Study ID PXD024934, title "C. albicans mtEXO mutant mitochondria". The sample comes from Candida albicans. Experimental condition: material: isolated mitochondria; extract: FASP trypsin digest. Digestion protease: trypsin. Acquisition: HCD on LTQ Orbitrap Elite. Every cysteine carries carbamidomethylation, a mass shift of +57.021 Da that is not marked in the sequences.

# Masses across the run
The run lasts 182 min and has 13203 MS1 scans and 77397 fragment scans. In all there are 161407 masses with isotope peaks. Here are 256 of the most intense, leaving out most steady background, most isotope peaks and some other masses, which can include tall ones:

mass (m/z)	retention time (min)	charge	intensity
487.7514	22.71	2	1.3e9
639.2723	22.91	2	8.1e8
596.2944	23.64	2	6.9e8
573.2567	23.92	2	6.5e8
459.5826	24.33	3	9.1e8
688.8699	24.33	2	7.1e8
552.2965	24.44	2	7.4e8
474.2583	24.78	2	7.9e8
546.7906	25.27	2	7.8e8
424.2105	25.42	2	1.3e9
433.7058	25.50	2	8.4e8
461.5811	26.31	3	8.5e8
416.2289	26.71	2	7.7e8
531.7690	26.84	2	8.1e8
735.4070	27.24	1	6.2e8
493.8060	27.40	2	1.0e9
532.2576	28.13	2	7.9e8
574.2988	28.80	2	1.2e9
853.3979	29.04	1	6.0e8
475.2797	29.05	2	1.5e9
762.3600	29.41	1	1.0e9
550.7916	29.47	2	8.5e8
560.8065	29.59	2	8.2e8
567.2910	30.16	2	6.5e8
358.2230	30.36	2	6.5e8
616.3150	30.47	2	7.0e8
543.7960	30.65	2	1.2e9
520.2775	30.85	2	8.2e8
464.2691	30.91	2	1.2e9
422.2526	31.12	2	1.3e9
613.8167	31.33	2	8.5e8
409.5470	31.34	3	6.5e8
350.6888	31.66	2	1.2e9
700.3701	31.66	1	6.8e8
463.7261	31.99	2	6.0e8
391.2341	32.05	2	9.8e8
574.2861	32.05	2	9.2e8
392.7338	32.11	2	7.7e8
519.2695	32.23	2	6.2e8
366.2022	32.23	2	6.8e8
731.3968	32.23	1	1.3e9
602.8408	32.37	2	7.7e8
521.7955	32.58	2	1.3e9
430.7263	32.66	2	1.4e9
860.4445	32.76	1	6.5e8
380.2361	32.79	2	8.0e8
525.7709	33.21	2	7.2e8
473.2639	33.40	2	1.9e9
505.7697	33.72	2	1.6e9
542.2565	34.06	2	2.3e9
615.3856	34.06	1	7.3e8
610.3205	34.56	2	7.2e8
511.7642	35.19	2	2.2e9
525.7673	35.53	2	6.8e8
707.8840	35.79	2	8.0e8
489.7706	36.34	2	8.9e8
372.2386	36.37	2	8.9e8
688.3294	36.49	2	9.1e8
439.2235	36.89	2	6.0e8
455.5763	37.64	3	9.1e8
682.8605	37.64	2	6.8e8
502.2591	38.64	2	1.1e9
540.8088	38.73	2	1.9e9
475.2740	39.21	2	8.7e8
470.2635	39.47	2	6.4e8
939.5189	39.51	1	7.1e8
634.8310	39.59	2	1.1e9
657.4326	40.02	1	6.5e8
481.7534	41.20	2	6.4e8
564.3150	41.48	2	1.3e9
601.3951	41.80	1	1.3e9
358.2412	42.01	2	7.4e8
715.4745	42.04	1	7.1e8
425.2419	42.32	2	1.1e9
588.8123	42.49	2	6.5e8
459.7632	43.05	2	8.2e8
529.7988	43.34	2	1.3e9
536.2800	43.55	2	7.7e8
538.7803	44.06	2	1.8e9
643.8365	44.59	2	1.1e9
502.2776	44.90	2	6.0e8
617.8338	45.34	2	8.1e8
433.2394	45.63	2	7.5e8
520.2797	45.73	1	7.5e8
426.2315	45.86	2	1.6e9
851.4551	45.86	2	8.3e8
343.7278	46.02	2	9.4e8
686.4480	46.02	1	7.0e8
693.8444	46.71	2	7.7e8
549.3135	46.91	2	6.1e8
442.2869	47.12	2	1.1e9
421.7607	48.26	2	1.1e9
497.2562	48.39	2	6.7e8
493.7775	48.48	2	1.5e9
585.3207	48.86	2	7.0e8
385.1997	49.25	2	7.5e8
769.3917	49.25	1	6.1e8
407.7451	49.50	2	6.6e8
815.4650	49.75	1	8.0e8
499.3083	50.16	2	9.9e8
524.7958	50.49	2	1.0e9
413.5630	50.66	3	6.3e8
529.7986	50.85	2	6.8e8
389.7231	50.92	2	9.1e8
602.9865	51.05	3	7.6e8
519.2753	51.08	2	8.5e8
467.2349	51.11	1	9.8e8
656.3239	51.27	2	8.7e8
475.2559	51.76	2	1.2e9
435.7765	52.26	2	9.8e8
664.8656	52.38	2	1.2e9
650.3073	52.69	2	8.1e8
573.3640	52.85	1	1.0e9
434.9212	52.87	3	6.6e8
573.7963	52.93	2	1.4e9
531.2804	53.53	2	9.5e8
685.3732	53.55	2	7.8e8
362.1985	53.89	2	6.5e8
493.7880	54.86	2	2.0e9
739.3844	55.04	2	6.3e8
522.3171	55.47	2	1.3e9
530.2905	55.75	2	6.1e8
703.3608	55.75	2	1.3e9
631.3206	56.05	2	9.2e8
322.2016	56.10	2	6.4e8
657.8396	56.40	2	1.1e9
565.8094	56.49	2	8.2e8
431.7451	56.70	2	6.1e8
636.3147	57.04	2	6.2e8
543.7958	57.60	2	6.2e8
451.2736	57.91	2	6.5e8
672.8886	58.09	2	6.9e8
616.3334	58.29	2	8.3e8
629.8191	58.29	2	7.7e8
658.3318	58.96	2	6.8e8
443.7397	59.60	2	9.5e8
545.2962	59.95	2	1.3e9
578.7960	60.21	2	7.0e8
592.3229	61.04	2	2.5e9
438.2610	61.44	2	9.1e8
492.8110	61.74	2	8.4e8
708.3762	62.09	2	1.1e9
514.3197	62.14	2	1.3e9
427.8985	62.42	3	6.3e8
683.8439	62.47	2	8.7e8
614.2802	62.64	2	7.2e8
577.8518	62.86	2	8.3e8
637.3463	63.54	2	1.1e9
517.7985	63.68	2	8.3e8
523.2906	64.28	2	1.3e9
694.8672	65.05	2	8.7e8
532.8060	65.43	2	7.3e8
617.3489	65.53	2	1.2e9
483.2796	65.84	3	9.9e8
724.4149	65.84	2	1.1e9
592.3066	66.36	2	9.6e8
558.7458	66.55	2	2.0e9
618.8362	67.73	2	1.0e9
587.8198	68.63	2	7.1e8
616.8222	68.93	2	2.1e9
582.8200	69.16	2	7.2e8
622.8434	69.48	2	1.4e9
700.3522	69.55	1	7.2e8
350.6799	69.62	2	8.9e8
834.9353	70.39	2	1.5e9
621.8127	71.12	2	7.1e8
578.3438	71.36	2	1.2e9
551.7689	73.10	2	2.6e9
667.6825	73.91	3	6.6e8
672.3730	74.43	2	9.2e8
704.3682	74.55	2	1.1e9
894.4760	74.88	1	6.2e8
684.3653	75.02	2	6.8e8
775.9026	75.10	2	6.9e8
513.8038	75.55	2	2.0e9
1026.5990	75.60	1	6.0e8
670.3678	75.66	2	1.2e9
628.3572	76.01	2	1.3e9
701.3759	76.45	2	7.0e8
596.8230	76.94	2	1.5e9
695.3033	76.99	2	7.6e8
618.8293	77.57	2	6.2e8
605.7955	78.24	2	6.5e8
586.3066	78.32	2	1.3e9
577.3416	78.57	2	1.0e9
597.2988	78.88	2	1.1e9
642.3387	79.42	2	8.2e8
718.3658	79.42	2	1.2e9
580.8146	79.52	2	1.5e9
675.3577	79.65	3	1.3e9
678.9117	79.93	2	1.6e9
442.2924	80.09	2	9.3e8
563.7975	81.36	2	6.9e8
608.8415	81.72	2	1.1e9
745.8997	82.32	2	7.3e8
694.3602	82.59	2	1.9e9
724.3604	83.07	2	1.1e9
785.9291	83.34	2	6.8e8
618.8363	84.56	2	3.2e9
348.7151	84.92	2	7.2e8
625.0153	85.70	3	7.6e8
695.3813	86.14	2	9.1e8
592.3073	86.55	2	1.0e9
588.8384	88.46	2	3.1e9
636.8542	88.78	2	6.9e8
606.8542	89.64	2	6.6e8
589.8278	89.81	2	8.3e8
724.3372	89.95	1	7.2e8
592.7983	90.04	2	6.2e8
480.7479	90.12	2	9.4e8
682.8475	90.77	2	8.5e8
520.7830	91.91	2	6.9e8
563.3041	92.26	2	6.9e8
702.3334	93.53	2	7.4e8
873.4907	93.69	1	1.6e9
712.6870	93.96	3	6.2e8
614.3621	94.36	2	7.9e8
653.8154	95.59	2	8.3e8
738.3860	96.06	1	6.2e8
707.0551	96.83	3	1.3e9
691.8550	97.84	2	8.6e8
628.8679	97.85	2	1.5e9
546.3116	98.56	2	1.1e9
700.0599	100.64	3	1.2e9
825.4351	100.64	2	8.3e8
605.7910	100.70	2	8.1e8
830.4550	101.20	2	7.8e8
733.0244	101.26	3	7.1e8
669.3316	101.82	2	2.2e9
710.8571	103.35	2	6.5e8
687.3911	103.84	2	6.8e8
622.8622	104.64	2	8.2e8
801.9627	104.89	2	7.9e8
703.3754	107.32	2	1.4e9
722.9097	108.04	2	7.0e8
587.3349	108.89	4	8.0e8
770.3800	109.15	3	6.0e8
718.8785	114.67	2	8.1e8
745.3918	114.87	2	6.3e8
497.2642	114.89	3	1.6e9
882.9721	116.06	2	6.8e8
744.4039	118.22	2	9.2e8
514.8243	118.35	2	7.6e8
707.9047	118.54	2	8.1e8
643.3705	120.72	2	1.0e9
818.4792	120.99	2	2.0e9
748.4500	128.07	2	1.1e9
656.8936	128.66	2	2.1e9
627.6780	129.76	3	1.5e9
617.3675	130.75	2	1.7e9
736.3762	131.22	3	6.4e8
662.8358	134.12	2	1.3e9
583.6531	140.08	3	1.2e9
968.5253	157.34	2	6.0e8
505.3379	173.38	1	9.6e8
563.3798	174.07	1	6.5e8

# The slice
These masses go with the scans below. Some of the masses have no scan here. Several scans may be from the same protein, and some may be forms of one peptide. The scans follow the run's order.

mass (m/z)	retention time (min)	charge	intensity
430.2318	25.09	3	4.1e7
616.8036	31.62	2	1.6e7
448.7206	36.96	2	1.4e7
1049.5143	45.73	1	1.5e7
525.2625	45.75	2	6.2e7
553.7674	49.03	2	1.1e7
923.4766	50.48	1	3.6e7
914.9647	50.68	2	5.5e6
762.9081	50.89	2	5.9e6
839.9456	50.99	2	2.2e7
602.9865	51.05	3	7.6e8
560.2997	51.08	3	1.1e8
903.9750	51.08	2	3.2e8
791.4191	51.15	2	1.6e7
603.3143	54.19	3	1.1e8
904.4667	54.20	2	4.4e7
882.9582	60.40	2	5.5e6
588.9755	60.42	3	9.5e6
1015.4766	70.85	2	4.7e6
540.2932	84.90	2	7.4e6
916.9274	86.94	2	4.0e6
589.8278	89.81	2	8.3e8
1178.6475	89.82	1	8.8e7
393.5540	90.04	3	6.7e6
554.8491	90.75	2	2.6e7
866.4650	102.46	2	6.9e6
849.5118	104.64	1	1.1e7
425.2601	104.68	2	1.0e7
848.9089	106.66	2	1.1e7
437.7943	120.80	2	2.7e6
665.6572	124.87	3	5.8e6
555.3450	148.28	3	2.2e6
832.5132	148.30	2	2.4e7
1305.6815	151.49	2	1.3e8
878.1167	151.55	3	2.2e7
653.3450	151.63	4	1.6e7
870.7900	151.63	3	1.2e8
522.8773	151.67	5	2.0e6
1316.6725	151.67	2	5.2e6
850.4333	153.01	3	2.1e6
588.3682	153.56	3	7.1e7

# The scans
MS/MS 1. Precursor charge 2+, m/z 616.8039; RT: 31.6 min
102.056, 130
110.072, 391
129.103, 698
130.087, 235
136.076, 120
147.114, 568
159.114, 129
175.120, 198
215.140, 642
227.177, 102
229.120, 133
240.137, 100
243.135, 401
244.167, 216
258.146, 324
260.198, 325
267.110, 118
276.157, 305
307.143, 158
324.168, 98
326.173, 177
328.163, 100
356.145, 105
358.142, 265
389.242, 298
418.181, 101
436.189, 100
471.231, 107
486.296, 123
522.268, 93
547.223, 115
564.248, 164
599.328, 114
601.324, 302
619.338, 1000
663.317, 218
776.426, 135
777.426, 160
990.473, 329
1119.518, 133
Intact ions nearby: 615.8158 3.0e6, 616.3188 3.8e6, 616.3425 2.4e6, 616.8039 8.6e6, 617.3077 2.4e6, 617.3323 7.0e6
Possible identities:
- IEGGNVVQECK | secure
Source protein: Oxidoreductase (CAALFM_C106770WA, A0A1D8PDW2)
Ions assigned: 102.056 [imm. E], 129.103 [y1-H2O], 130.087 [y1-NH3], 147.114 [y1], 215.140 [a2], 243.135 [b2], 307.143 [y2], 328.163 [internal GGNV], 418.181 [y3-H2O], 436.189 [y3], 547.223 [y4-NH3], 564.248 [y4], 663.317 [y5], 990.473 [y9], 1119.518 [y10]

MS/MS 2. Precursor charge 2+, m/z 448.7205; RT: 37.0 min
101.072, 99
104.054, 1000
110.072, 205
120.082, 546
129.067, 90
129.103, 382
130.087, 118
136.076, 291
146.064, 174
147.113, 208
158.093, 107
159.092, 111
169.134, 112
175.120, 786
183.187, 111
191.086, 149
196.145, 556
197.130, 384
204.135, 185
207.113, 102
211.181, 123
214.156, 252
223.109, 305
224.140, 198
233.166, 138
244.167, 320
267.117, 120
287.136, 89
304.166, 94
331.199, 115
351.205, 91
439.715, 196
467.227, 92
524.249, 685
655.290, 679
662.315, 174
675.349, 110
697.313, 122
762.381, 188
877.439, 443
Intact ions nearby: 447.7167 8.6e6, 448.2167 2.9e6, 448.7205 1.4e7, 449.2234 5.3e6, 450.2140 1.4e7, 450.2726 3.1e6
Possible identities:
- QLMGYER | secure
Source protein: Oxidoreductase (CAALFM_C106770WA, A0A1D8PDW2)
Ions assigned: 101.072 [a1], 104.054 [imm. M], 136.076 [imm. Y], 158.093 [y1-NH3], 175.120 [y1], 214.156 [a2], 224.140 [b2-H2O], 287.136 [y2-NH3], 304.166 [y2], 439.715 [precursor-H2O 2+], 467.227 [y3], 524.249 [y4], 655.290 [y5]

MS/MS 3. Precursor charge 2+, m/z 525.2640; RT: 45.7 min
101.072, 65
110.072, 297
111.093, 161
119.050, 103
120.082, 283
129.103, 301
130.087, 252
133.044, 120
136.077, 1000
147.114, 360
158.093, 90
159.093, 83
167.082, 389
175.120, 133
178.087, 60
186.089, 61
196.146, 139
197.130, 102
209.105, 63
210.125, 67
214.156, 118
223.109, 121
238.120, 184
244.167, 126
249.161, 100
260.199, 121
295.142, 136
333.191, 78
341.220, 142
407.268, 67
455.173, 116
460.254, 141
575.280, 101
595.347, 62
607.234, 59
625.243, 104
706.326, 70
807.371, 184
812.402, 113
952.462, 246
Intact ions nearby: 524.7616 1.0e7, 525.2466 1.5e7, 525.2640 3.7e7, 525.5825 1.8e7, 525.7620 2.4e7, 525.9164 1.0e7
Possible identities:
- QITMDGVER with an M+1 precursor | probable
Source protein: Oxidoreductase (CAALFM_C106770WA, A0A1D8PDW2)
Ions assigned: 101.072 [a1], 158.093 [y1-NH3], 175.120 [y1], 214.156 [a2], 460.254 [y4], 575.280 [y5], 706.326 [y6], 807.371 [y7]

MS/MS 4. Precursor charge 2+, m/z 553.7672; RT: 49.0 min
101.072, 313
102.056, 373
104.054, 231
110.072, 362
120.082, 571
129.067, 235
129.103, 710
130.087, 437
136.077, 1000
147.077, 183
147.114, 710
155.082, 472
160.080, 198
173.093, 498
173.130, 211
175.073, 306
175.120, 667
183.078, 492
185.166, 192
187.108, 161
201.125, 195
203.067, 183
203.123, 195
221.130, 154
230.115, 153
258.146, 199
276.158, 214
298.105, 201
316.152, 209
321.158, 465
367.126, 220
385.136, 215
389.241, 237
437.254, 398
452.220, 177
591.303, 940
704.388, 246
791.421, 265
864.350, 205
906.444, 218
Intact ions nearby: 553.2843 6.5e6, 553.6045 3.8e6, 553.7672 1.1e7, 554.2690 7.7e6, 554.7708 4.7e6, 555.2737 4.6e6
Possible identities:
- EADSISDLEK | secure
Source protein: Lysophospholipase (PLB4.5, A0A1D8PGF0)
Ions assigned: 102.056 [a1], 129.103 [y1-H2O], 130.087 [y1-NH3], 147.114 [y1], 173.093 [a2], 183.078 [b2-H2O], 258.146 [y2-H2O], 276.158 [y2], 298.105 [b3-H2O], 316.152 [internal DSI], 385.136 [b4-H2O], 389.241 [y3], 591.303 [y5], 704.388 [y6], 791.421 [y7], 906.444 [y8]

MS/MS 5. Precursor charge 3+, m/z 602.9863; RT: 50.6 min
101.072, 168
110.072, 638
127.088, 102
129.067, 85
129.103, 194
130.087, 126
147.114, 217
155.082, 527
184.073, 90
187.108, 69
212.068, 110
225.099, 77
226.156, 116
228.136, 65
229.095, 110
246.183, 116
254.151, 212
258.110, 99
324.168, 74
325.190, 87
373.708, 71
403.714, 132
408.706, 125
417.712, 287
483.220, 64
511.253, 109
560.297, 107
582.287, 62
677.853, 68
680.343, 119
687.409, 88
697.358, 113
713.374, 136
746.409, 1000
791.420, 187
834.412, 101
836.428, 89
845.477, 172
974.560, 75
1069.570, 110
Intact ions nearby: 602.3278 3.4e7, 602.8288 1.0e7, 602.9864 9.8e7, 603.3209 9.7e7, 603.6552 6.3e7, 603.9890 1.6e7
Possible identities:
- GAPGVAADVSHVPTNSTVK | secure
Source protein: Malate dehydrogenase (MDH1-1, Q5AMP4)
Ions assigned: 101.072 [a2], 110.072 [imm. H], 127.088 [internal PG-CO], 129.067 [b2], 129.103 [y1-H2O], 130.087 [y1-NH3], 147.114 [y1], 155.082 [internal PG], 187.108 [internal VS], 225.099 [internal SH], 228.136 [internal GVA], 246.183 [y2], 254.151 [internal PGV], 258.110 [internal AAD], 324.168 [internal VSH], 325.190 [internal APGV], 373.708 [y7 2+], 511.253 [internal PGVAAD], 560.297 [y17 3+], 677.853 [y13 2+], 713.374 [y14 2+], 746.409 [y7], 791.420 [y16 2+], 845.477 [y8], 1069.570 [y10]

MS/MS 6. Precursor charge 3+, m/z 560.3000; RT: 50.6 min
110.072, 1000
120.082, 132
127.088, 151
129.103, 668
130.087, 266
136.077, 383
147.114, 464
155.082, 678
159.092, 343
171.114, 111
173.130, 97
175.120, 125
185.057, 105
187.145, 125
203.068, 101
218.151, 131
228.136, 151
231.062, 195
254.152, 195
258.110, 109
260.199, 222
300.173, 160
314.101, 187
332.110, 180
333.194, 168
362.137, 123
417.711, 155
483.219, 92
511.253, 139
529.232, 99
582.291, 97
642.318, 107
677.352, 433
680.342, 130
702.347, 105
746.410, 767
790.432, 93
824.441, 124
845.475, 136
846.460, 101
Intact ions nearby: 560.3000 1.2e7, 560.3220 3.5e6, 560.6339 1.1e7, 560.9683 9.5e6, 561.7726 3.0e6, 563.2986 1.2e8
Against scan 5, this peptide measures about 128.06 Da lighter. The two peak together, so the shorter may have broken off the longer in the ion source. Shared peaks include that scan's y1, y7 and y8.
Possible identities:
- PGVAADVSHVPTNSTVK | probable
Source protein: Malate dehydrogenase (MDH1-1, Q5AMP4)
Ions assigned: 110.072 [imm. H], 127.088 [a2], 129.103 [y1-H2O], 130.087 [y1-NH3], 147.114 [y1], 155.082 [b2], 171.114 [internal VA], 228.136 [internal GVA], 254.152 [b3], 258.110 [internal AAD], 417.711 [b9 2+], 511.253 [b6], 746.410 [y7], 845.475 [y8]

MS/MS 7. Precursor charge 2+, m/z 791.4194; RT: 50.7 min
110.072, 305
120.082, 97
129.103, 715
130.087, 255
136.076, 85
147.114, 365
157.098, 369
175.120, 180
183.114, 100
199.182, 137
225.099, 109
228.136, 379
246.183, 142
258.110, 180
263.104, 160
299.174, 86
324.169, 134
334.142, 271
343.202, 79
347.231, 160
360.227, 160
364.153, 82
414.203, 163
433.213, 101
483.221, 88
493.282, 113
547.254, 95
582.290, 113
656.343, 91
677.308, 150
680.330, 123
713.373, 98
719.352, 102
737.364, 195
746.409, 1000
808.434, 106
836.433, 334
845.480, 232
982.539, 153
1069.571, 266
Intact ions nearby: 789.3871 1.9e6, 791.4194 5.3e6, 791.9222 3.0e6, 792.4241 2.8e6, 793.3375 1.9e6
Relative to scan 6, this peptide measures about 97.05 Da lighter. Shared peaks include scan 6's y1, y7 and y8. Moved by the same mass: scan 6's b3 to 157.098 (b2 here), b6 to 414.203 (b5 here).
Possible identities:
- GVAADVSHVPTNSTVK | secure
Source protein: Malate dehydrogenase (MDH1-1, Q5AMP4)
Ions assigned: 110.072 [imm. H], 129.103 [a2], 130.087 [y1-NH3], 147.114 [y1], 157.098 [b2], 225.099 [internal SH], 228.136 [b3], 246.183 [y2], 258.110 [internal AAD], 299.174 [b4], 324.169 [internal VSH], 347.231 [y3], 414.203 [b5], 582.290 [b7-H2O], 713.373 [y14 2+], 719.352 [b8-H2O], 737.364 [b8], 746.409 [y7], 808.434 [a9], 836.433 [b9], 845.480 [y8], 982.539 [y9], 1069.571 [y10]

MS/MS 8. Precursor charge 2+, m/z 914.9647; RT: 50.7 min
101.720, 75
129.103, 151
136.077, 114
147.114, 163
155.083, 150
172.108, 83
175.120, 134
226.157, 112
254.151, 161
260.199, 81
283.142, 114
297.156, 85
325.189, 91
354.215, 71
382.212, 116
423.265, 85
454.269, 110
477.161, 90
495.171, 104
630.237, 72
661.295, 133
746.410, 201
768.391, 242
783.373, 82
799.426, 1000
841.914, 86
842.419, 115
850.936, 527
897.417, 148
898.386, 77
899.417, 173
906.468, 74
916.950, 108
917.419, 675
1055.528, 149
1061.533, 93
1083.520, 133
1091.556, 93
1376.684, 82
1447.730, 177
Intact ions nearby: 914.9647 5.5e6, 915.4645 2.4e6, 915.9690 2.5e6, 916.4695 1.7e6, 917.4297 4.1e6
Possible identities:
- GAPGVAADVSHVPTNSTVK plus a sodium ion in place of a proton (+21.982 Da), site not determined | uncertain
Source protein: Malate dehydrogenase (MDH1-1, Q5AMP4), if the peptide is right
Ions assigned: 129.103 [y1-H2O], 147.114 [y1], 254.151 [internal PGV], 283.142 [b4], 325.189 [internal APGV], 354.215 [a5], 382.212 [b5], 661.295 [b8], 746.410 [y7], 783.373 [b17-H2O 2+], 841.914 [b18 2+], 842.419 [y17-NH3 2+], 850.936 [y17 2+], 1055.528 [a12], 1083.520 [b12], 1376.684 [y13], 1447.730 [y14]

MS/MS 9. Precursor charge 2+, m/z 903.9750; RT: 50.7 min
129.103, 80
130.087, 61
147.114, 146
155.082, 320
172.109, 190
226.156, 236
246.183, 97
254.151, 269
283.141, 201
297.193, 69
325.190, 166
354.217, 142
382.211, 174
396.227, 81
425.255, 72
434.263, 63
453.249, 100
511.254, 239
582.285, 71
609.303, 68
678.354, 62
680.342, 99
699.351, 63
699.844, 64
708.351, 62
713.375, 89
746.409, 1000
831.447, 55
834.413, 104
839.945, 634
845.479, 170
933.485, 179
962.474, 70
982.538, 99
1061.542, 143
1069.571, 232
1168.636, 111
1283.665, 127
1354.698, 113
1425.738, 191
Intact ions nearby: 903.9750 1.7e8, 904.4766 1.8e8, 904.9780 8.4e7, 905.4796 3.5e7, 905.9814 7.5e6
Same neutral mass as scan 5, at another charge and at about the same time. The peaks in common include that scan's y1, y2, y7, y8, y10 and y14 2+.
Possible identities:
- GAPGVAADVSHVPTNSTVK | secure
Source protein: Malate dehydrogenase (MDH1-1, Q5AMP4)
Ions assigned: 129.103 [y1-H2O], 130.087 [y1-NH3], 147.114 [y1], 155.082 [internal PG], 246.183 [y2], 254.151 [internal PGV], 283.141 [b4], 325.190 [internal APGV], 354.217 [a5], 382.211 [b5], 396.227 [internal PGVAA], 425.255 [a6], 434.263 [y4], 453.249 [b6], 511.254 [internal PGVAAD], 713.375 [y14 2+], 746.409 [y7], 839.945 [y17 2+], 845.479 [y8], 962.474 [b11], 982.538 [y9], 1061.542 [b12], 1069.571 [y10], 1168.636 [y11], 1283.665 [y12], 1354.698 [y13], 1425.738 [y14]

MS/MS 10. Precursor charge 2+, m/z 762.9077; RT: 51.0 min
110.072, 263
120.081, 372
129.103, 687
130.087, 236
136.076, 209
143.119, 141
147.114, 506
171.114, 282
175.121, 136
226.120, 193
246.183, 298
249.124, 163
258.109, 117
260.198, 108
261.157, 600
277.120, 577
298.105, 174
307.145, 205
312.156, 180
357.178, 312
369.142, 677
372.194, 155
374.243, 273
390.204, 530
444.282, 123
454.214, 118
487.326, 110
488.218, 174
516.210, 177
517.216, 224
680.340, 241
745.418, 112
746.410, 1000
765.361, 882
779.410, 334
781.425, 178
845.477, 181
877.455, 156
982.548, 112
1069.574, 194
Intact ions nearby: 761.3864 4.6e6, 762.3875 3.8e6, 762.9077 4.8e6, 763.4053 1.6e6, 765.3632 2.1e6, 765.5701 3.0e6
Relative to scan 7, the neutral mass is about 57.02 Da lighter. Shared peaks include that scan's y1, y2, y7, y8 and y10. Moved by the same mass: that scan's b3 to 171.114 (b2 here), b5 to 357.178 (b4 here), b8 to 680.340 (b7 here), b9 to 779.410 (b8 here).
Possible identities:
- VAADVSHVPTNSTVK | secure
Source protein: Malate dehydrogenase (MDH1-1, Q5AMP4)
Ions assigned: 110.072 [imm. H], 129.103 [y1-H2O], 130.087 [y1-NH3], 143.119 [a2], 147.114 [y1], 171.114 [b2], 246.183 [y2], 258.109 [internal AAD], 357.178 [b4], 390.204 [b8 2+], 680.340 [b7], 746.410 [y7], 779.410 [b8], 845.477 [y8], 1069.574 [y10]

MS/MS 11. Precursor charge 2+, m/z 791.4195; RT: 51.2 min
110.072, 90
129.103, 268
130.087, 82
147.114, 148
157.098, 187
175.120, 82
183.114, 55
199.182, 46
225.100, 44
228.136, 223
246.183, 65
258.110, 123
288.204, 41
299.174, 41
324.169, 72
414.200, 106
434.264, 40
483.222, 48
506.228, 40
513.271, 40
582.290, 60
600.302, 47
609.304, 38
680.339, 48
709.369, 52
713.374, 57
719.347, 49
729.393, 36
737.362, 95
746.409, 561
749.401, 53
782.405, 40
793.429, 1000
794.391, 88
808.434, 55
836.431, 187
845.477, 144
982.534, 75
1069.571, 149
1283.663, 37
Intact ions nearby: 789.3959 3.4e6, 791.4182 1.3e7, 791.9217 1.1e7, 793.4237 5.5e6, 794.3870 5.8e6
Same precursor as scan 7. Shared peaks include scan 7's b9, y1, y2, y7, y8, y9, y10 and y14 2+.
Possible identities:
- GVAADVSHVPTNSTVK | secure
Source protein: Malate dehydrogenase (MDH1-1, Q5AMP4)
Ions assigned: 110.072 [imm. H], 129.103 [a2], 130.087 [y1-NH3], 147.114 [y1], 157.098 [b2], 225.100 [internal SH], 228.136 [b3], 246.183 [y2], 258.110 [internal AAD], 299.174 [b4], 324.169 [internal VSH], 414.200 [b5], 434.264 [y4], 513.271 [b6], 582.290 [b7-H2O], 600.302 [b7], 609.304 [b13-H2O 2+], 709.369 [a8], 713.374 [y14 2+], 719.347 [b8-H2O], 737.362 [b8], 746.409 [y7], 808.434 [a9], 836.431 [b9], 845.477 [y8], 982.534 [y9], 1069.571 [y10], 1283.663 [y12]

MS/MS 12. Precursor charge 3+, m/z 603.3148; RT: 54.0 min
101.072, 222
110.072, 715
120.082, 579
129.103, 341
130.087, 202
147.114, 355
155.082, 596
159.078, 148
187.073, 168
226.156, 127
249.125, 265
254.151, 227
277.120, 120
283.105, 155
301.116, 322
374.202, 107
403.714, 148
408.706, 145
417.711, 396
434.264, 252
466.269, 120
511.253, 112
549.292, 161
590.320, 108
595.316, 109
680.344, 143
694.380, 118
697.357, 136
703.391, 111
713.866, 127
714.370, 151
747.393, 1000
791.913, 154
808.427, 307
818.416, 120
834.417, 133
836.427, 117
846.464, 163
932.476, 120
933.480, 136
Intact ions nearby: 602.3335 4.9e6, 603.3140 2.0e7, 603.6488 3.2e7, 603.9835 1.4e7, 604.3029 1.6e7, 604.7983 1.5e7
Against scan 5, the neutral mass is about 0.99 Da heavier. The peaks in common include that scan's y1. Moved by the same mass, divided by the ion's charge: scan 5's y7 to 747.393, y7 2+ to 374.202, y8 to 846.464, y14 2+ to 713.866, y16 2+ to 791.913.
Possible identities:
- GAPGVAADVSHVPTN(deam)STVK | probable
Source protein: Malate dehydrogenase (MDH1-1, Q5AMP4)
Ions assigned: 101.072 [a2], 110.072 [imm. H], 129.103 [y1-H2O], 130.087 [y1-NH3], 147.114 [y1], 254.151 [internal PGV], 374.202 [y7 2+], 434.264 [y4], 511.253 [internal PGVAAD], 549.292 [y5], 713.866 [y14 2+], 714.370 [y14 2+ iso1], 747.393 [y7], 791.913 [y16 2+], 846.464 [y8]

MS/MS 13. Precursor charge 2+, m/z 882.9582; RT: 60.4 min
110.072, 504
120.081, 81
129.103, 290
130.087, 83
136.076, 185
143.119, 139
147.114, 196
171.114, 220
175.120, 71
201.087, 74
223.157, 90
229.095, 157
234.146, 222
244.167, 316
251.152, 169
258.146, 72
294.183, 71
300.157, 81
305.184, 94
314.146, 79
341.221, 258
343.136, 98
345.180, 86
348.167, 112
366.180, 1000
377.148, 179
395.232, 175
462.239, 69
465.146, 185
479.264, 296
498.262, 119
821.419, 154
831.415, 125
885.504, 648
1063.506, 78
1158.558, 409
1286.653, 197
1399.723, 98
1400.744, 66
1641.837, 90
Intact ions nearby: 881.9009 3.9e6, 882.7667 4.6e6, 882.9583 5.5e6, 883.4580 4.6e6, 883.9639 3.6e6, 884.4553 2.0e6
Possible identities:
- DLHIKPETPEELESK | probable
Source protein: Oxidoreductase (CAALFM_C106770WA, A0A1D8PDW2)
Ions assigned: 110.072 [imm. H], 129.103 [y1-H2O], 130.087 [y1-NH3], 147.114 [y1], 223.157 [internal LH-CO], 234.146 [y2], 251.152 [internal LH], 345.180 [y3-H2O], 348.167 [b3-H2O], 366.180 [b3], 479.264 [b4], 831.415 [y7], 1158.558 [y10], 1286.653 [y11]

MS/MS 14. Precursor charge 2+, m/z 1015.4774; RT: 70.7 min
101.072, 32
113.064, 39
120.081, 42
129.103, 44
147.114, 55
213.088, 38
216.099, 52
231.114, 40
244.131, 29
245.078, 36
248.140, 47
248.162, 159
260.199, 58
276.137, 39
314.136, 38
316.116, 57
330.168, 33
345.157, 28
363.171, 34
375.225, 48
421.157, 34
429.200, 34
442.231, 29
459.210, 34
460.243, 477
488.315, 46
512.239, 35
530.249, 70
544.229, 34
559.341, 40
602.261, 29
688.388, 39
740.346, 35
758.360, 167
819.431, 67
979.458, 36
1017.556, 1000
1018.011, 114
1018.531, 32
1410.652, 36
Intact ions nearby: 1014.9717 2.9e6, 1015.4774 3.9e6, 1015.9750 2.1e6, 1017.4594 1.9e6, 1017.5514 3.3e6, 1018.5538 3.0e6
Possible identities:
- QFSQQGSSSICPYVPDTK with an M+1 precursor | probable
Source protein: Lysophospholipase (PLB4.5, A0A1D8PGF0)
Ions assigned: 101.072 [a1], 120.081 [imm. F], 129.103 [y1-H2O], 147.114 [y1], 248.140 [a2], 248.162 [y2], 276.137 [b2], 314.136 [internal PDT], 345.157 [b3-H2O], 363.171 [b3], 421.157 [internal CPY], 442.231 [y4-H2O], 460.243 [y4], 602.261 [b5-NH3], 819.431 [y7], 979.458 [y8]

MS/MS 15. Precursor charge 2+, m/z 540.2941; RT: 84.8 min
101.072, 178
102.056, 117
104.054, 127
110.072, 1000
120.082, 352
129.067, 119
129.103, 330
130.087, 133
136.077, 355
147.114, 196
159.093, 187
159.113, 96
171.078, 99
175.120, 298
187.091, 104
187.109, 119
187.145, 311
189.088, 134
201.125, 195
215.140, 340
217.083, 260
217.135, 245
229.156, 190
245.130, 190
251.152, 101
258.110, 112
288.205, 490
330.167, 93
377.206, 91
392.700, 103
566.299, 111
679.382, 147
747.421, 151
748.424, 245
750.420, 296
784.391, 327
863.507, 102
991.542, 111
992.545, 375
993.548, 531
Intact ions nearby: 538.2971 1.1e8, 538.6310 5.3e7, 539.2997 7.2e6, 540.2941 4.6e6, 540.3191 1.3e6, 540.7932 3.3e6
Possible identities:
- TDLALYDIR | secure
Source protein: Malate dehydrogenase (MDH1-1, Q5AMP4)
Ions assigned: 136.077 [imm. Y], 175.120 [y1], 189.088 [a2], 217.083 [b2], 288.205 [y2], 330.167 [b3], 566.299 [y4], 679.382 [y5], 750.420 [y6], 863.507 [y7]

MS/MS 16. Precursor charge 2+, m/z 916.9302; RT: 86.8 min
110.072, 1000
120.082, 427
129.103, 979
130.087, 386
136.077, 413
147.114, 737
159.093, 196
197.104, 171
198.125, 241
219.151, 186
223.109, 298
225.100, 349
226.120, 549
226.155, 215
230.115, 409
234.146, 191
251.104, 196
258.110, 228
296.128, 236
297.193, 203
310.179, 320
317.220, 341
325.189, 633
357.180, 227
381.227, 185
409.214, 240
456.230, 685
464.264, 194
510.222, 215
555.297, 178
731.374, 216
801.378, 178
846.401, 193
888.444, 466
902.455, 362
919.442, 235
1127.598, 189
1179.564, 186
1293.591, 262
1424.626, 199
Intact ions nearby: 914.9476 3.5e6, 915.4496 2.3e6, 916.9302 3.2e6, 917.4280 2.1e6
Possible identities:
- ALSHMNFWDNNADGIK | secure
Source protein: Lysophospholipase (PLB4.5, A0A1D8PGF0)
Ions assigned: 110.072 [imm. H], 120.082 [imm. F], 129.103 [y1-H2O], 130.087 [y1-NH3], 147.114 [y1], 159.093 [imm. W], 317.220 [y3], 357.180 [internal ADGI], 731.374 [y7], 801.378 [b7], 846.401 [y8], 1293.591 [y11], 1424.626 [y12]

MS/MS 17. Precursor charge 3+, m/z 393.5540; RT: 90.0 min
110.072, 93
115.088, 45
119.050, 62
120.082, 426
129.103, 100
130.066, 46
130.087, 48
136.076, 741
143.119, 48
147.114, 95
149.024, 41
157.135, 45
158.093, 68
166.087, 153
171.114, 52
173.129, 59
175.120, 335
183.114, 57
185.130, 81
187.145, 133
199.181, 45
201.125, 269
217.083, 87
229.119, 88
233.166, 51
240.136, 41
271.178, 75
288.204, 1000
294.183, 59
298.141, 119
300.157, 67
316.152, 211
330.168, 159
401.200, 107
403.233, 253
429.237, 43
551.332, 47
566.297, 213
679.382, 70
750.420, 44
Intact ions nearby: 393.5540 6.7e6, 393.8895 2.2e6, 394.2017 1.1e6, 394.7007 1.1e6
Compared with scan 15, the neutral mass is about 99.07 Da heavier. The peaks in common include scan 15's y1, y2, y4, y5 and y6. Shifted by that mass: scan 15's b2 to 316.152 (b3 here), b3 to 429.237 (b4 here).
Possible identities:
- VTDLALYDIR | secure
Source protein: Malate dehydrogenase (MDH1-1, Q5AMP4)
Ions assigned: 136.076 [imm. Y], 157.135 [internal LA-CO], 158.093 [y1-NH3], 173.129 [a2], 175.120 [y1], 183.114 [b2-H2O], 185.130 [internal LA], 201.125 [b2], 217.083 [internal TD], 229.119 [internal DL], 271.178 [y2-NH3], 288.204 [y2], 298.141 [b3-H2O], 300.157 [internal DLA], 316.152 [b3], 330.168 [internal TDL], 403.233 [y3], 429.237 [b4], 566.297 [y4], 679.382 [y5], 750.420 [y6]

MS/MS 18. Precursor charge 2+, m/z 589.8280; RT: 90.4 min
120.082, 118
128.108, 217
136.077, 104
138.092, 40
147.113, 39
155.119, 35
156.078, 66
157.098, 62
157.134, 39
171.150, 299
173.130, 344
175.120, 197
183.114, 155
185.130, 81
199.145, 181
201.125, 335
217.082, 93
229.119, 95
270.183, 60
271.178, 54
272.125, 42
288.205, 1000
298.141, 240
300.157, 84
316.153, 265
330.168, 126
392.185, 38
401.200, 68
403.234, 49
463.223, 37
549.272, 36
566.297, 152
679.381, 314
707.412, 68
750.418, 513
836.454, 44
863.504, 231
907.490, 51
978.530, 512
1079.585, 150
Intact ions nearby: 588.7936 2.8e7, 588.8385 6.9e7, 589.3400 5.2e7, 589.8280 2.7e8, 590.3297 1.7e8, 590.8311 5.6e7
Same neutral mass as scan 17, in a different charge state and at about the same time. Shared peaks include scan 17's b2, b3, y1, y2, y3, y4, y5 and y6.
Possible identities:
- VTDLALYDIR | secure
Source protein: Malate dehydrogenase (MDH1-1, Q5AMP4)
Ions assigned: 136.077 [imm. Y], 157.134 [internal LA-CO], 173.130 [a2], 175.120 [y1], 183.114 [b2-H2O], 185.130 [internal LA], 201.125 [b2], 217.082 [internal TD], 229.119 [internal DL], 271.178 [y2-NH3], 288.205 [y2], 298.141 [b3-H2O], 300.157 [internal DLA], 316.153 [b3], 330.168 [internal TDL], 392.185 [internal LYD], 403.234 [y3], 463.223 [internal ALYD], 549.272 [y4-NH3], 566.297 [y4], 679.381 [y5], 750.418 [y6], 863.504 [y7], 978.530 [y8], 1079.585 [y9]
Likely interfering peptide: VVAAEGVGSLFK (2+), giving 147.113 [y1], 199.145 [b2], 270.183 [b3], 707.412 [y7], 836.454 [y8], 907.490 [y9]

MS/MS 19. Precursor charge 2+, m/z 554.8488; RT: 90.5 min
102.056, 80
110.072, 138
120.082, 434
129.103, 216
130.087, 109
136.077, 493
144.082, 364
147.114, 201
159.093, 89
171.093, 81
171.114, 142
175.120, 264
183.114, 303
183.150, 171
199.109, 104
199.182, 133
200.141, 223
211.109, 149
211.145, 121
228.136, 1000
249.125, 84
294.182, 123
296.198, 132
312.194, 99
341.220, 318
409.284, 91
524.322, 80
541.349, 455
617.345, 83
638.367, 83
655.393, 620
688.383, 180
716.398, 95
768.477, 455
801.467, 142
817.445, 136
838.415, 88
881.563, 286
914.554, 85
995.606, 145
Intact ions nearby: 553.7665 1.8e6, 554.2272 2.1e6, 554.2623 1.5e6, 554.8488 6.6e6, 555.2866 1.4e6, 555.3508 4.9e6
Possible identities:
- INLINPGIVR | secure
Source protein: Oxidoreductase (CAALFM_C106770WA, A0A1D8PDW2)
Ions assigned: 171.114 [internal GI], 175.120 [y1], 200.141 [a2], 211.109 [b2-NH3], 228.136 [b2], 341.220 [b3], 524.322 [y5-NH3], 541.349 [y5], 638.367 [y6-NH3], 655.393 [y6], 768.477 [y7], 881.563 [y8], 995.606 [y9]

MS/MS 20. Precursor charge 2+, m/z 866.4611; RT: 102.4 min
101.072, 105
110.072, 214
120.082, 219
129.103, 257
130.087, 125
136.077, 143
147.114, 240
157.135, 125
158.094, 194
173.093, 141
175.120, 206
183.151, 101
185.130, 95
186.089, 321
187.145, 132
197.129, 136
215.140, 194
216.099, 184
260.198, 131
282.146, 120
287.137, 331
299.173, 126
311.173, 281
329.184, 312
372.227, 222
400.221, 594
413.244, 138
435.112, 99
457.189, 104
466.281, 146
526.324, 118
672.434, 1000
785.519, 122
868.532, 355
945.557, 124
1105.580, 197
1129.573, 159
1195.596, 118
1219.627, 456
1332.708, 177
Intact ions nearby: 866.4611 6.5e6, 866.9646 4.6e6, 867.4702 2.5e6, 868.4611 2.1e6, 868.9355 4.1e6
Possible identities:
- ITNAINCCIPTTLLK | secure
Source protein: Tyrosine protein phosphatase (PTP2, A0A1D8PLX9)
Ions assigned: 129.103 [y1-H2O], 130.087 [y1-NH3], 147.114 [y1], 157.135 [internal AI-CO], 158.094 [internal NA-CO], 185.130 [internal AI], 186.089 [internal NA], 187.145 [a2], 197.129 [b2-H2O], 215.140 [b2], 216.099 [internal TN], 260.198 [y2], 287.137 [internal TNA], 299.173 [internal NAI], 311.173 [b3-H2O], 329.184 [b3], 372.227 [a4], 400.221 [b4], 413.244 [internal IPTT], 435.112 [internal NCC], 526.324 [internal PTTLL], 672.434 [y6], 785.519 [y7], 945.557 [y8], 1105.580 [y9], 1219.627 [y10], 1332.708 [y11]

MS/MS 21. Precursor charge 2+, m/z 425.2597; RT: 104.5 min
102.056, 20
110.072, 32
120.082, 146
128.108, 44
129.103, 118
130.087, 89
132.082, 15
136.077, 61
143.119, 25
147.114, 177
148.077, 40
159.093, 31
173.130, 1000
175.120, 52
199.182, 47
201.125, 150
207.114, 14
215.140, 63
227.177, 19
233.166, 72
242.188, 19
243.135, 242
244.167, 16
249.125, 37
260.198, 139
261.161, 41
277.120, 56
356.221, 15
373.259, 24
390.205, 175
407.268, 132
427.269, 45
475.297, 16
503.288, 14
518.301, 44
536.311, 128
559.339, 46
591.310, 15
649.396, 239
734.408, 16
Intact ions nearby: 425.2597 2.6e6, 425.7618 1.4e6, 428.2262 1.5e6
Possible identities:
- SLIEFLK | secure
Source protein: Lysophospholipase (PLB4.5, A0A1D8PGF0)
Ions assigned: 102.056 [imm. E], 120.082 [imm. F], 129.103 [y1-H2O], 130.087 [y1-NH3], 147.114 [y1], 173.130 [a2], 199.182 [internal LI-CO], 201.125 [b2], 215.140 [internal IE-CO], 227.177 [internal LI], 233.166 [internal FL-CO], 242.188 [y2-H2O], 243.135 [internal IE], 249.125 [internal EF-CO], 260.198 [y2], 261.161 [internal FL], 277.120 [internal EF], 356.221 [internal LIE], 390.205 [internal IEF], 407.268 [y3], 503.288 [internal LIEF], 518.301 [y4-H2O], 536.311 [y4], 649.396 [y5]

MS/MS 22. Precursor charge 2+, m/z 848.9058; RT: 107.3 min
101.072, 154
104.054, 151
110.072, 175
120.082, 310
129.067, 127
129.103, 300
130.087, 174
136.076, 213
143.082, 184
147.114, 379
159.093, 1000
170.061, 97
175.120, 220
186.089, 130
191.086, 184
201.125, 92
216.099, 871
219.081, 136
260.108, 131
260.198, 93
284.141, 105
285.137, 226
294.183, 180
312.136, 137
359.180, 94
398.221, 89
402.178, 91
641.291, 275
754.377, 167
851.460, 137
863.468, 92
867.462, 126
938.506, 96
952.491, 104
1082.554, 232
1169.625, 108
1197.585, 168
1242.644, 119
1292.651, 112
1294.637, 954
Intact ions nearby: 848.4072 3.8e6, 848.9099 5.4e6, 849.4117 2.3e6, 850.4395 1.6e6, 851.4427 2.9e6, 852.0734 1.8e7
Possible identities:
- TNWPDGSALISSYER with an M+1 precursor | secure
Source protein: Lysophospholipase (PLB4.5, A0A1D8PGF0)
Ions assigned: 136.076 [imm. Y], 159.093 [imm. W], 175.120 [y1], 201.125 [internal IS], 216.099 [b2], 284.141 [internal WP], 402.178 [b3], 641.291 [y5], 754.377 [y6], 867.462 [y7], 938.506 [y8], 1082.554 [y10], 1197.585 [y11], 1294.637 [y12]

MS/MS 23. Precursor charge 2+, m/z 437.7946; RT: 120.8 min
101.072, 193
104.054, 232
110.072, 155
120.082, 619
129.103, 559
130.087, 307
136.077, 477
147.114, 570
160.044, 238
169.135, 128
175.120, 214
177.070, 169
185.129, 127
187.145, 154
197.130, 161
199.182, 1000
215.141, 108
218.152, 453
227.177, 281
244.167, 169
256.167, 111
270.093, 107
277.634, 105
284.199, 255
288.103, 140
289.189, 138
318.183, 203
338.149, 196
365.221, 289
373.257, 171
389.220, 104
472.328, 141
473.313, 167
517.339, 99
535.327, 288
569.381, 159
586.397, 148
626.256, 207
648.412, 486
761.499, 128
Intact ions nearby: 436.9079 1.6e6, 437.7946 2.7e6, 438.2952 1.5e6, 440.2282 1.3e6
Possible identities:
- LLLGLFAK | secure
Source protein: Oxidoreductase (CAALFM_C106770WA, A0A1D8PDW2)
Ions assigned: 120.082 [imm. F], 129.103 [y1-H2O], 130.087 [y1-NH3], 147.114 [y1], 199.182 [a2], 218.152 [y2], 227.177 [b2], 284.199 [internal LLG], 318.183 [internal GLF], 365.221 [y3], 389.220 [internal GLFA], 535.327 [y5], 648.412 [y6], 761.499 [y7]

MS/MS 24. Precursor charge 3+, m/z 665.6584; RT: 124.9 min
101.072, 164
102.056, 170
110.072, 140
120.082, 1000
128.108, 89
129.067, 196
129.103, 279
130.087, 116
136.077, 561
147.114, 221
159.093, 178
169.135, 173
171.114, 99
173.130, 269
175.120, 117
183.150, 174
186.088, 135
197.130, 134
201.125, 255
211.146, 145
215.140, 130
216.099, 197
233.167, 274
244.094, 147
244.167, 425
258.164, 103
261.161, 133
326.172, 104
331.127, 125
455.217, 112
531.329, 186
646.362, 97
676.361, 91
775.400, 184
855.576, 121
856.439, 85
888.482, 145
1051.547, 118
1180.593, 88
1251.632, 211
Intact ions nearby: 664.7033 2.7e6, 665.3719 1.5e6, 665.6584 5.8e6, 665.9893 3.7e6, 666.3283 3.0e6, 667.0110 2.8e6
Possible identities:
- TNDQWVAEYIEDLRDK | secure
Source protein: Oxidoreductase (CAALFM_C106770WA, A0A1D8PDW2)
Ions assigned: 101.072 [imm. Q], 102.056 [imm. E], 129.103 [y1-H2O], 130.087 [y1-NH3], 136.077 [imm. Y], 147.114 [y1], 159.093 [imm. W], 216.099 [b2], 331.127 [b3], 531.329 [y4], 646.362 [y5], 775.400 [y6], 888.482 [y7], 1051.547 [y8], 1180.593 [y9], 1251.632 [y10]

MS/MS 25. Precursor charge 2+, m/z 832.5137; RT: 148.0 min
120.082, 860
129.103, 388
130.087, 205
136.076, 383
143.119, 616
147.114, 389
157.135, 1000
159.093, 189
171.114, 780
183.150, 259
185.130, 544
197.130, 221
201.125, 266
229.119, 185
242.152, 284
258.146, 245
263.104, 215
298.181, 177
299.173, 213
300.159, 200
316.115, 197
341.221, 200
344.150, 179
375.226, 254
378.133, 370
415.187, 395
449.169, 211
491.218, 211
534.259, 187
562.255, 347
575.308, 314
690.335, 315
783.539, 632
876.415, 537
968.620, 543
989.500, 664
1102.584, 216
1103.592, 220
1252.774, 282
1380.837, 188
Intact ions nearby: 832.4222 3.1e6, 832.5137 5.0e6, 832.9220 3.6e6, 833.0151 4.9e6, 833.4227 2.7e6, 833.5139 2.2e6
Possible identities:
- AVLGAGGGIGQPLSLLLK | probable
Source protein: Malate dehydrogenase (MDH1-1, Q5AMP4)
Ions assigned: 129.103 [y1-H2O], 130.087 [y1-NH3], 143.119 [a2], 147.114 [y1], 171.114 [b2], 242.152 [internal LGA], 299.173 [internal IGQ], 341.221 [b4], 783.539 [y7], 968.620 [y9], 1252.774 [y13], 1380.837 [y15]

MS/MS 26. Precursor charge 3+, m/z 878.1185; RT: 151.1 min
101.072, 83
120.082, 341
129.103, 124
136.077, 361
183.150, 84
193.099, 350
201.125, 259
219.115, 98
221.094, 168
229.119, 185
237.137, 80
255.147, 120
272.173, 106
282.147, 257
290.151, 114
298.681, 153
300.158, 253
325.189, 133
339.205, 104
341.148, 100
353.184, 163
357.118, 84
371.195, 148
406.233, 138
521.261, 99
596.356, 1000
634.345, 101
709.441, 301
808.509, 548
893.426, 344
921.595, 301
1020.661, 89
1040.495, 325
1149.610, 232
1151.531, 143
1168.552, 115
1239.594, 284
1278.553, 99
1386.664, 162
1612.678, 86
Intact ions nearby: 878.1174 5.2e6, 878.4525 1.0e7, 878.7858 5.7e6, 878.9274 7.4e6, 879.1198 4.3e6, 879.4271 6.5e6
Possible identities:
- GYNPDQIEEALTGSDVIVIPAGVPR + a sodium ion in place of a proton (+21.982 Da) (site open) | uncertain
Source protein: Malate dehydrogenase (MDH1-1, Q5AMP4), if the peptide is right
Ions assigned: 101.072 [imm. Q], 136.077 [imm. Y], 193.099 [a2], 221.094 [b2], 255.147 [y2-NH3], 272.173 [y2], 298.681 [y6 2+], 325.189 [internal PAGV], 339.205 [internal IPAG], 341.148 [internal PDQ], 596.356 [y6], 709.441 [y7], 808.509 [y8], 921.595 [y9], 1020.661 [y10], 1149.610 [y22 2+], 1612.678 [b15]

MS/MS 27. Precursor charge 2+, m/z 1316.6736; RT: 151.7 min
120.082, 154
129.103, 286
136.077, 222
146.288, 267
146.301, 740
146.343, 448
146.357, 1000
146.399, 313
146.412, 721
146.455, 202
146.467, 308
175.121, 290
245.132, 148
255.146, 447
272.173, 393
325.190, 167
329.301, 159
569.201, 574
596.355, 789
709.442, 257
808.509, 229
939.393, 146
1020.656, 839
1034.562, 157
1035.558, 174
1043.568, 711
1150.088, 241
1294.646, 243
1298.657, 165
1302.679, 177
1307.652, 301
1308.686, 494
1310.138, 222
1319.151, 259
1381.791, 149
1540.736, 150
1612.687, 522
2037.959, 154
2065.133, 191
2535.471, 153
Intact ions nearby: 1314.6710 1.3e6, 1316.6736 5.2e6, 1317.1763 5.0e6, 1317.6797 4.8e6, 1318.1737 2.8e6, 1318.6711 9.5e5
Possible identities:
- GYNPDQIEEALTGSDVIVIPAGVPR plus a sodium ion in place of a proton (+21.982 Da), site not determined | uncertain
Source protein: Malate dehydrogenase (MDH1-1, Q5AMP4), if the peptide is right
Ions assigned: 136.077 [imm. Y], 175.121 [y1], 255.146 [y2-NH3], 272.173 [y2], 325.190 [internal PAGV], 569.201 [b5], 596.355 [y6], 709.442 [y7], 808.509 [y8], 939.393 [b8], 1020.656 [y10], 1612.687 [b15]

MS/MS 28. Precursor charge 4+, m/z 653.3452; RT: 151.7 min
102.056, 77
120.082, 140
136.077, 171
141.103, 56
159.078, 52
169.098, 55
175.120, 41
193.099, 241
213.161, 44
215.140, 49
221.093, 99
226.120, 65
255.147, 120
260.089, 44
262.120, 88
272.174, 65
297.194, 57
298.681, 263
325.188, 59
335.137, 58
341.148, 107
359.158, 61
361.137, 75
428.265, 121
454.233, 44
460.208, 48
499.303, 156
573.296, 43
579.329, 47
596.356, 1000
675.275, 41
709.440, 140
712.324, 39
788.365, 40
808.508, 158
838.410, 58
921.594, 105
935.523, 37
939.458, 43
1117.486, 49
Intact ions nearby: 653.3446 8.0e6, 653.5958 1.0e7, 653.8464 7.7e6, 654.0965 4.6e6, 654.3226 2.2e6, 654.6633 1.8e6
Possible identities:
- GYNPDQIEEALTGSDVIVIPAGVPR | secure
Source protein: Malate dehydrogenase (MDH1-1, Q5AMP4)
Ions assigned: 102.056 [imm. E], 136.077 [imm. Y], 141.103 [internal PA-CO], 159.078 [internal TG], 169.098 [internal PA], 175.120 [y1], 193.099 [a2], 213.161 [internal VI], 215.140 [internal LT], 221.093 [b2], 226.120 [internal PAG], 255.147 [y2-NH3], 260.089 [internal GSD], 272.174 [y2], 298.681 [y6 2+], 325.188 [internal PAGV], 335.137 [b3], 341.148 [internal PDQ], 359.158 [internal GSDV], 361.137 [internal TGSD], 428.265 [y4], 454.233 [internal PDQI], 499.303 [y5], 579.329 [y6-NH3], 596.356 [y6], 675.275 [b6], 709.440 [y7], 712.324 [internal PDQIEE], 788.365 [b7], 808.508 [y8], 921.594 [y9], 1117.486 [b10]

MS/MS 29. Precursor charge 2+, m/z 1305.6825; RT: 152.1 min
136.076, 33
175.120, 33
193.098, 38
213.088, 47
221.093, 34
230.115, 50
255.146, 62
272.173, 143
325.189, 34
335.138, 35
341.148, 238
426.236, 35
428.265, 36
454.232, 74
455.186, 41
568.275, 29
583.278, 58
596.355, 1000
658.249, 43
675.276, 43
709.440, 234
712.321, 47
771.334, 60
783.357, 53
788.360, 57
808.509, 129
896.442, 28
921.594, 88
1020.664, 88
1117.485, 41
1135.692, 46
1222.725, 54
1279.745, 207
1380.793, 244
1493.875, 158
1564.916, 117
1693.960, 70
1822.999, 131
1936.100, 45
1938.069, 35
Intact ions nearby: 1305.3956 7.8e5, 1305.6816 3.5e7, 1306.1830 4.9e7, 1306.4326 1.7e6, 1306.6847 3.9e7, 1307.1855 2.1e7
Same neutral mass as scan 28, in a different charge state and at about the same time. The peaks in common include scan 28's b10, y1, y2, y4, y6, y7, y8 and y9.
Possible identities:
- GYNPDQIEEALTGSDVIVIPAGVPR | secure
Source protein: Malate dehydrogenase (MDH1-1, Q5AMP4)
Ions assigned: 136.076 [imm. Y], 175.120 [y1], 193.098 [a2], 213.088 [internal PD], 221.093 [b2], 255.146 [y2-NH3], 272.173 [y2], 325.189 [internal PAGV], 335.138 [b3], 341.148 [internal PDQ], 428.265 [y4], 454.232 [internal PDQI], 583.278 [internal PDQIE], 596.355 [y6], 658.249 [b6-NH3], 675.276 [b6], 709.440 [y7], 712.321 [internal PDQIEE], 771.334 [b7-NH3], 788.360 [b7], 808.509 [y8], 921.594 [y9], 1020.664 [y10], 1117.485 [b10], 1135.692 [y11], 1222.725 [y12], 1279.745 [y13], 1380.793 [y14], 1493.875 [y15], 1564.916 [y16], 1693.960 [y17], 1822.999 [y18], 1936.100 [y19]

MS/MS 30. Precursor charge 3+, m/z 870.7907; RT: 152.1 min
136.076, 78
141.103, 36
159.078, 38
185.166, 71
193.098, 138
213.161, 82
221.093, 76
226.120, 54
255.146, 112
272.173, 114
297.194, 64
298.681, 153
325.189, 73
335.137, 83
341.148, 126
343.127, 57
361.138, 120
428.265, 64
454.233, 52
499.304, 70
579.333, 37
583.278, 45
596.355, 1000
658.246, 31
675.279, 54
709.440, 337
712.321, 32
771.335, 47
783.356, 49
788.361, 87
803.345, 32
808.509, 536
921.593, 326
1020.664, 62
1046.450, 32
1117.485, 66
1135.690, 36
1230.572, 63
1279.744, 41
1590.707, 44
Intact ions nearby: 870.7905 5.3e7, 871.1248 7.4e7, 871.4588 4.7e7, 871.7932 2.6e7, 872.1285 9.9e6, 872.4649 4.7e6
Same neutral mass as scan 29, in a different charge state and at about the same time. The peaks in common include scan 29's y4, y6, y7, y8, y9, y10, y11 and y13.
Possible identities:
- GYNPDQIEEALTGSDVIVIPAGVPR | secure
Source protein: Malate dehydrogenase (MDH1-1, Q5AMP4)
Ions assigned: 136.076 [imm. Y], 159.078 [internal TG], 185.166 [internal VI-CO], 193.098 [a2], 213.161 [internal VI], 221.093 [b2], 226.120 [internal PAG], 255.146 [y2-NH3], 272.173 [y2], 298.681 [y6 2+], 325.189 [internal PAGV], 335.137 [b3], 341.148 [internal PDQ], 361.138 [internal TGSD], 428.265 [y4], 454.233 [internal PDQI], 499.304 [y5], 579.333 [y6-NH3], 583.278 [internal PDQIE], 596.355 [y6], 658.246 [b6-NH3], 675.279 [b6], 709.440 [y7], 712.321 [internal PDQIEE], 771.335 [b7-NH3], 788.361 [b7], 808.509 [y8], 921.593 [y9], 1020.664 [y10], 1046.450 [b9], 1117.485 [b10], 1135.690 [y11], 1230.572 [b11], 1279.744 [y13], 1590.707 [b15]

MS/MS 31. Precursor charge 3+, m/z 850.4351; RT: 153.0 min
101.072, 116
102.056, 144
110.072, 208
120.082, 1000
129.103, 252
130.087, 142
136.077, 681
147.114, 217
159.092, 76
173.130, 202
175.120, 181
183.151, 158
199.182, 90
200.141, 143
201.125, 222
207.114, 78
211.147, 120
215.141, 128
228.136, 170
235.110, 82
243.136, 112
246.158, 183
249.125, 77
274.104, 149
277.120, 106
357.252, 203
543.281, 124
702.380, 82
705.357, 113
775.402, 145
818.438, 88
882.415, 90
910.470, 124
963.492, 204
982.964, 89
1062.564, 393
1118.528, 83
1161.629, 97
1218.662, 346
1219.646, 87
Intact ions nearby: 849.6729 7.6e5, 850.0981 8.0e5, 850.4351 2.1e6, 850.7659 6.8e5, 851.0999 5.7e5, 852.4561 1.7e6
Possible identities:
- FNQFINHFNISYLEGGFYPLK with an M+1 precursor | outside chance
Source protein: Tyrosine protein phosphatase (PTP2, A0A1D8PLX9), if the peptide is right
Ions assigned: 101.072 [imm. Q], 102.056 [imm. E], 110.072 [imm. H], 120.082 [imm. F], 129.103 [y1-H2O], 130.087 [y1-NH3], 136.077 [imm. Y], 147.114 [y1], 357.252 [y3], 910.470 [y8]

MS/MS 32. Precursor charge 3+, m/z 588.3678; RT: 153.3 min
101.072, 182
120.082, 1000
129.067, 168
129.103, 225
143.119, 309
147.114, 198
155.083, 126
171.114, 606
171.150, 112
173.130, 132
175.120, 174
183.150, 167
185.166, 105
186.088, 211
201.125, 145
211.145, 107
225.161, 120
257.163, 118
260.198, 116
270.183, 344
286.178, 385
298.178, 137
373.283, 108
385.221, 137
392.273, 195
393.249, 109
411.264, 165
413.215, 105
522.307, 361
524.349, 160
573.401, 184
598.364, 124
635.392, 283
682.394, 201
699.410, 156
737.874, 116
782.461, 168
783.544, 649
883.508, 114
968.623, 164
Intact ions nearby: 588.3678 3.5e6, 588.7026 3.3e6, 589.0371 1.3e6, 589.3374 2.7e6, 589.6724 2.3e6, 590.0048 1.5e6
Compared with scan 25, this peptide measures about 99.07 Da heavier. The peaks in common include scan 25's y1, y7 and y9. Moved by the same mass: that scan's b2 to 270.183 (b3 here).
Possible identities:
- VAVLGAGGGIGQPLSLLLK | secure
Source protein: Malate dehydrogenase (MDH1-1, Q5AMP4)
Ions assigned: 101.072 [imm. Q], 129.103 [y1-H2O], 143.119 [a2], 147.114 [y1], 171.114 [b2], 186.088 [internal GAG], 260.198 [y2], 270.183 [b3], 298.178 [internal PLS], 373.283 [y3], 392.273 [y7 2+], 411.264 [internal PLSL], 524.349 [internal PLSLL], 573.401 [y5], 682.394 [b9], 783.544 [y7], 968.623 [y9]
Likely interfering peptide: KQEVITPSTFLSLFR (3+), giving 175.120 [y1], 257.163 [b2], 522.307 [y4], 598.364 [b5], 635.392 [y5], 699.410 [b6], 782.461 [y6], 883.508 [y7]

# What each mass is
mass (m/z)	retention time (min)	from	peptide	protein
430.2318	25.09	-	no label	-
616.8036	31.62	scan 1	IEGGNVVQECK	Oxidoreductase (A0A1D8PDW2)
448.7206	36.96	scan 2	QLMGYER	Oxidoreductase (A0A1D8PDW2)
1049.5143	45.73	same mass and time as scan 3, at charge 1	QITMDGVER with an M+1 precursor	Oxidoreductase (A0A1D8PDW2)
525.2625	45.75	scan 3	QITMDGVER with an M+1 precursor	Oxidoreductase (A0A1D8PDW2)
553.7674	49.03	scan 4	EADSISDLEK	PLB4.5
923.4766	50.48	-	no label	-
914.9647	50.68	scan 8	GAPGVAADVSHVPTNSTVK with a sodium ion in place of a proton (+21.982 Da); the site is not settled (only a guess)	MDH1-1, if the peptide is right
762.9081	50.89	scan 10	VAADVSHVPTNSTVK	MDH1-1
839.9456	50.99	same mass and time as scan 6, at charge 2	PGVAADVSHVPTNSTVK	MDH1-1
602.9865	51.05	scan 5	GAPGVAADVSHVPTNSTVK	MDH1-1
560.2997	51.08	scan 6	PGVAADVSHVPTNSTVK	MDH1-1
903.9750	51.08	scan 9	GAPGVAADVSHVPTNSTVK	MDH1-1
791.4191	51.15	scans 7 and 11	GVAADVSHVPTNSTVK	MDH1-1
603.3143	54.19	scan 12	GAPGVAADVSHVPTN(deam)STVK	MDH1-1
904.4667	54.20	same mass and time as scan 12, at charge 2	GAPGVAADVSHVPTN(deam)STVK	MDH1-1
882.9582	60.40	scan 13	DLHIKPETPEELESK	Oxidoreductase (A0A1D8PDW2)
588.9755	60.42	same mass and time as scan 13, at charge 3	DLHIKPETPEELESK	Oxidoreductase (A0A1D8PDW2)
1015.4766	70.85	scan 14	QFSQQGSSSICPYVPDTK with an M+1 precursor	PLB4.5
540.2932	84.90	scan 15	TDLALYDIR	MDH1-1
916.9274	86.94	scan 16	ALSHMNFWDNNADGIK	PLB4.5
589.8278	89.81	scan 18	VTDLALYDIR	MDH1-1
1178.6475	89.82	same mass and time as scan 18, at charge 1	VTDLALYDIR	MDH1-1
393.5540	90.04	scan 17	VTDLALYDIR	MDH1-1
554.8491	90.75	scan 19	INLINPGIVR	Oxidoreductase (A0A1D8PDW2)
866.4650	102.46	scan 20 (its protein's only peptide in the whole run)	ITNAINCCIPTTLLK	PTP2 (rests on one peptide)
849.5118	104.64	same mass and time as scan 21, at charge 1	SLIEFLK	PLB4.5
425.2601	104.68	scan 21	SLIEFLK	PLB4.5
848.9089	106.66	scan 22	TNWPDGSALISSYER with an M+1 precursor	PLB4.5
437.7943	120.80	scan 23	LLLGLFAK	Oxidoreductase (A0A1D8PDW2)
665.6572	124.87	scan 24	TNDQWVAEYIEDLRDK	Oxidoreductase (A0A1D8PDW2)
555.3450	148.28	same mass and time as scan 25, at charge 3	AVLGAGGGIGQPLSLLLK	MDH1-1
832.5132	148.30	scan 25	AVLGAGGGIGQPLSLLLK	MDH1-1
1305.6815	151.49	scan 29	GYNPDQIEEALTGSDVIVIPAGVPR	MDH1-1
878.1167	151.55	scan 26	GYNPDQIEEALTGSDVIVIPAGVPR with a sodium ion in place of a proton (+21.982 Da) (unlocalised) (only a guess)	MDH1-1, if the peptide is right
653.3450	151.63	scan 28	GYNPDQIEEALTGSDVIVIPAGVPR	MDH1-1
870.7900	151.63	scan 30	GYNPDQIEEALTGSDVIVIPAGVPR	MDH1-1
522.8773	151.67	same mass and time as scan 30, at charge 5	GYNPDQIEEALTGSDVIVIPAGVPR	MDH1-1
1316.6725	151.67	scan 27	GYNPDQIEEALTGSDVIVIPAGVPR with a sodium ion in place of a proton (+21.982 Da) (unlocalised) (only a guess)	MDH1-1, if the peptide is right
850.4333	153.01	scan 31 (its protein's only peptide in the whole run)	FNQFINHFNISYLEGGFYPLK with an M+1 precursor (only a guess)	PTP2, if the peptide is right (rests on one peptide)
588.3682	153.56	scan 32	VAVLGAGGGIGQPLSLLLK	MDH1-1

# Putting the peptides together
- Scans 1, 2, 3, 13, 19, 23 and 24: 7 peptides of Oxidoreductase (CAALFM_C106770WA, A0A1D8PDW2). These scans cover residues 127-142, 195-203, 273-280, 285-291, 301-310, 362-372 and 435-449 of its 507 residues.
- Scans 4, 14, 16, 21 and 22: 5 peptides of Lysophospholipase (PLB4.5, A0A1D8PGF0). These scans cover residues 54-63, 76-82, 217-232 and 465-497 of its 702 residues.
- Scans 5, 6, 7, 9, 10, 11, 12, 15, 17, 18, 25, 28, 29, 30 and 32: 9 peptides of Malate dehydrogenase (MDH1-1, Q5AMP4). These scans cover residues 20-38 and 43-96 of its 332 residues. Scans 8, 26 and 27 may belong here too.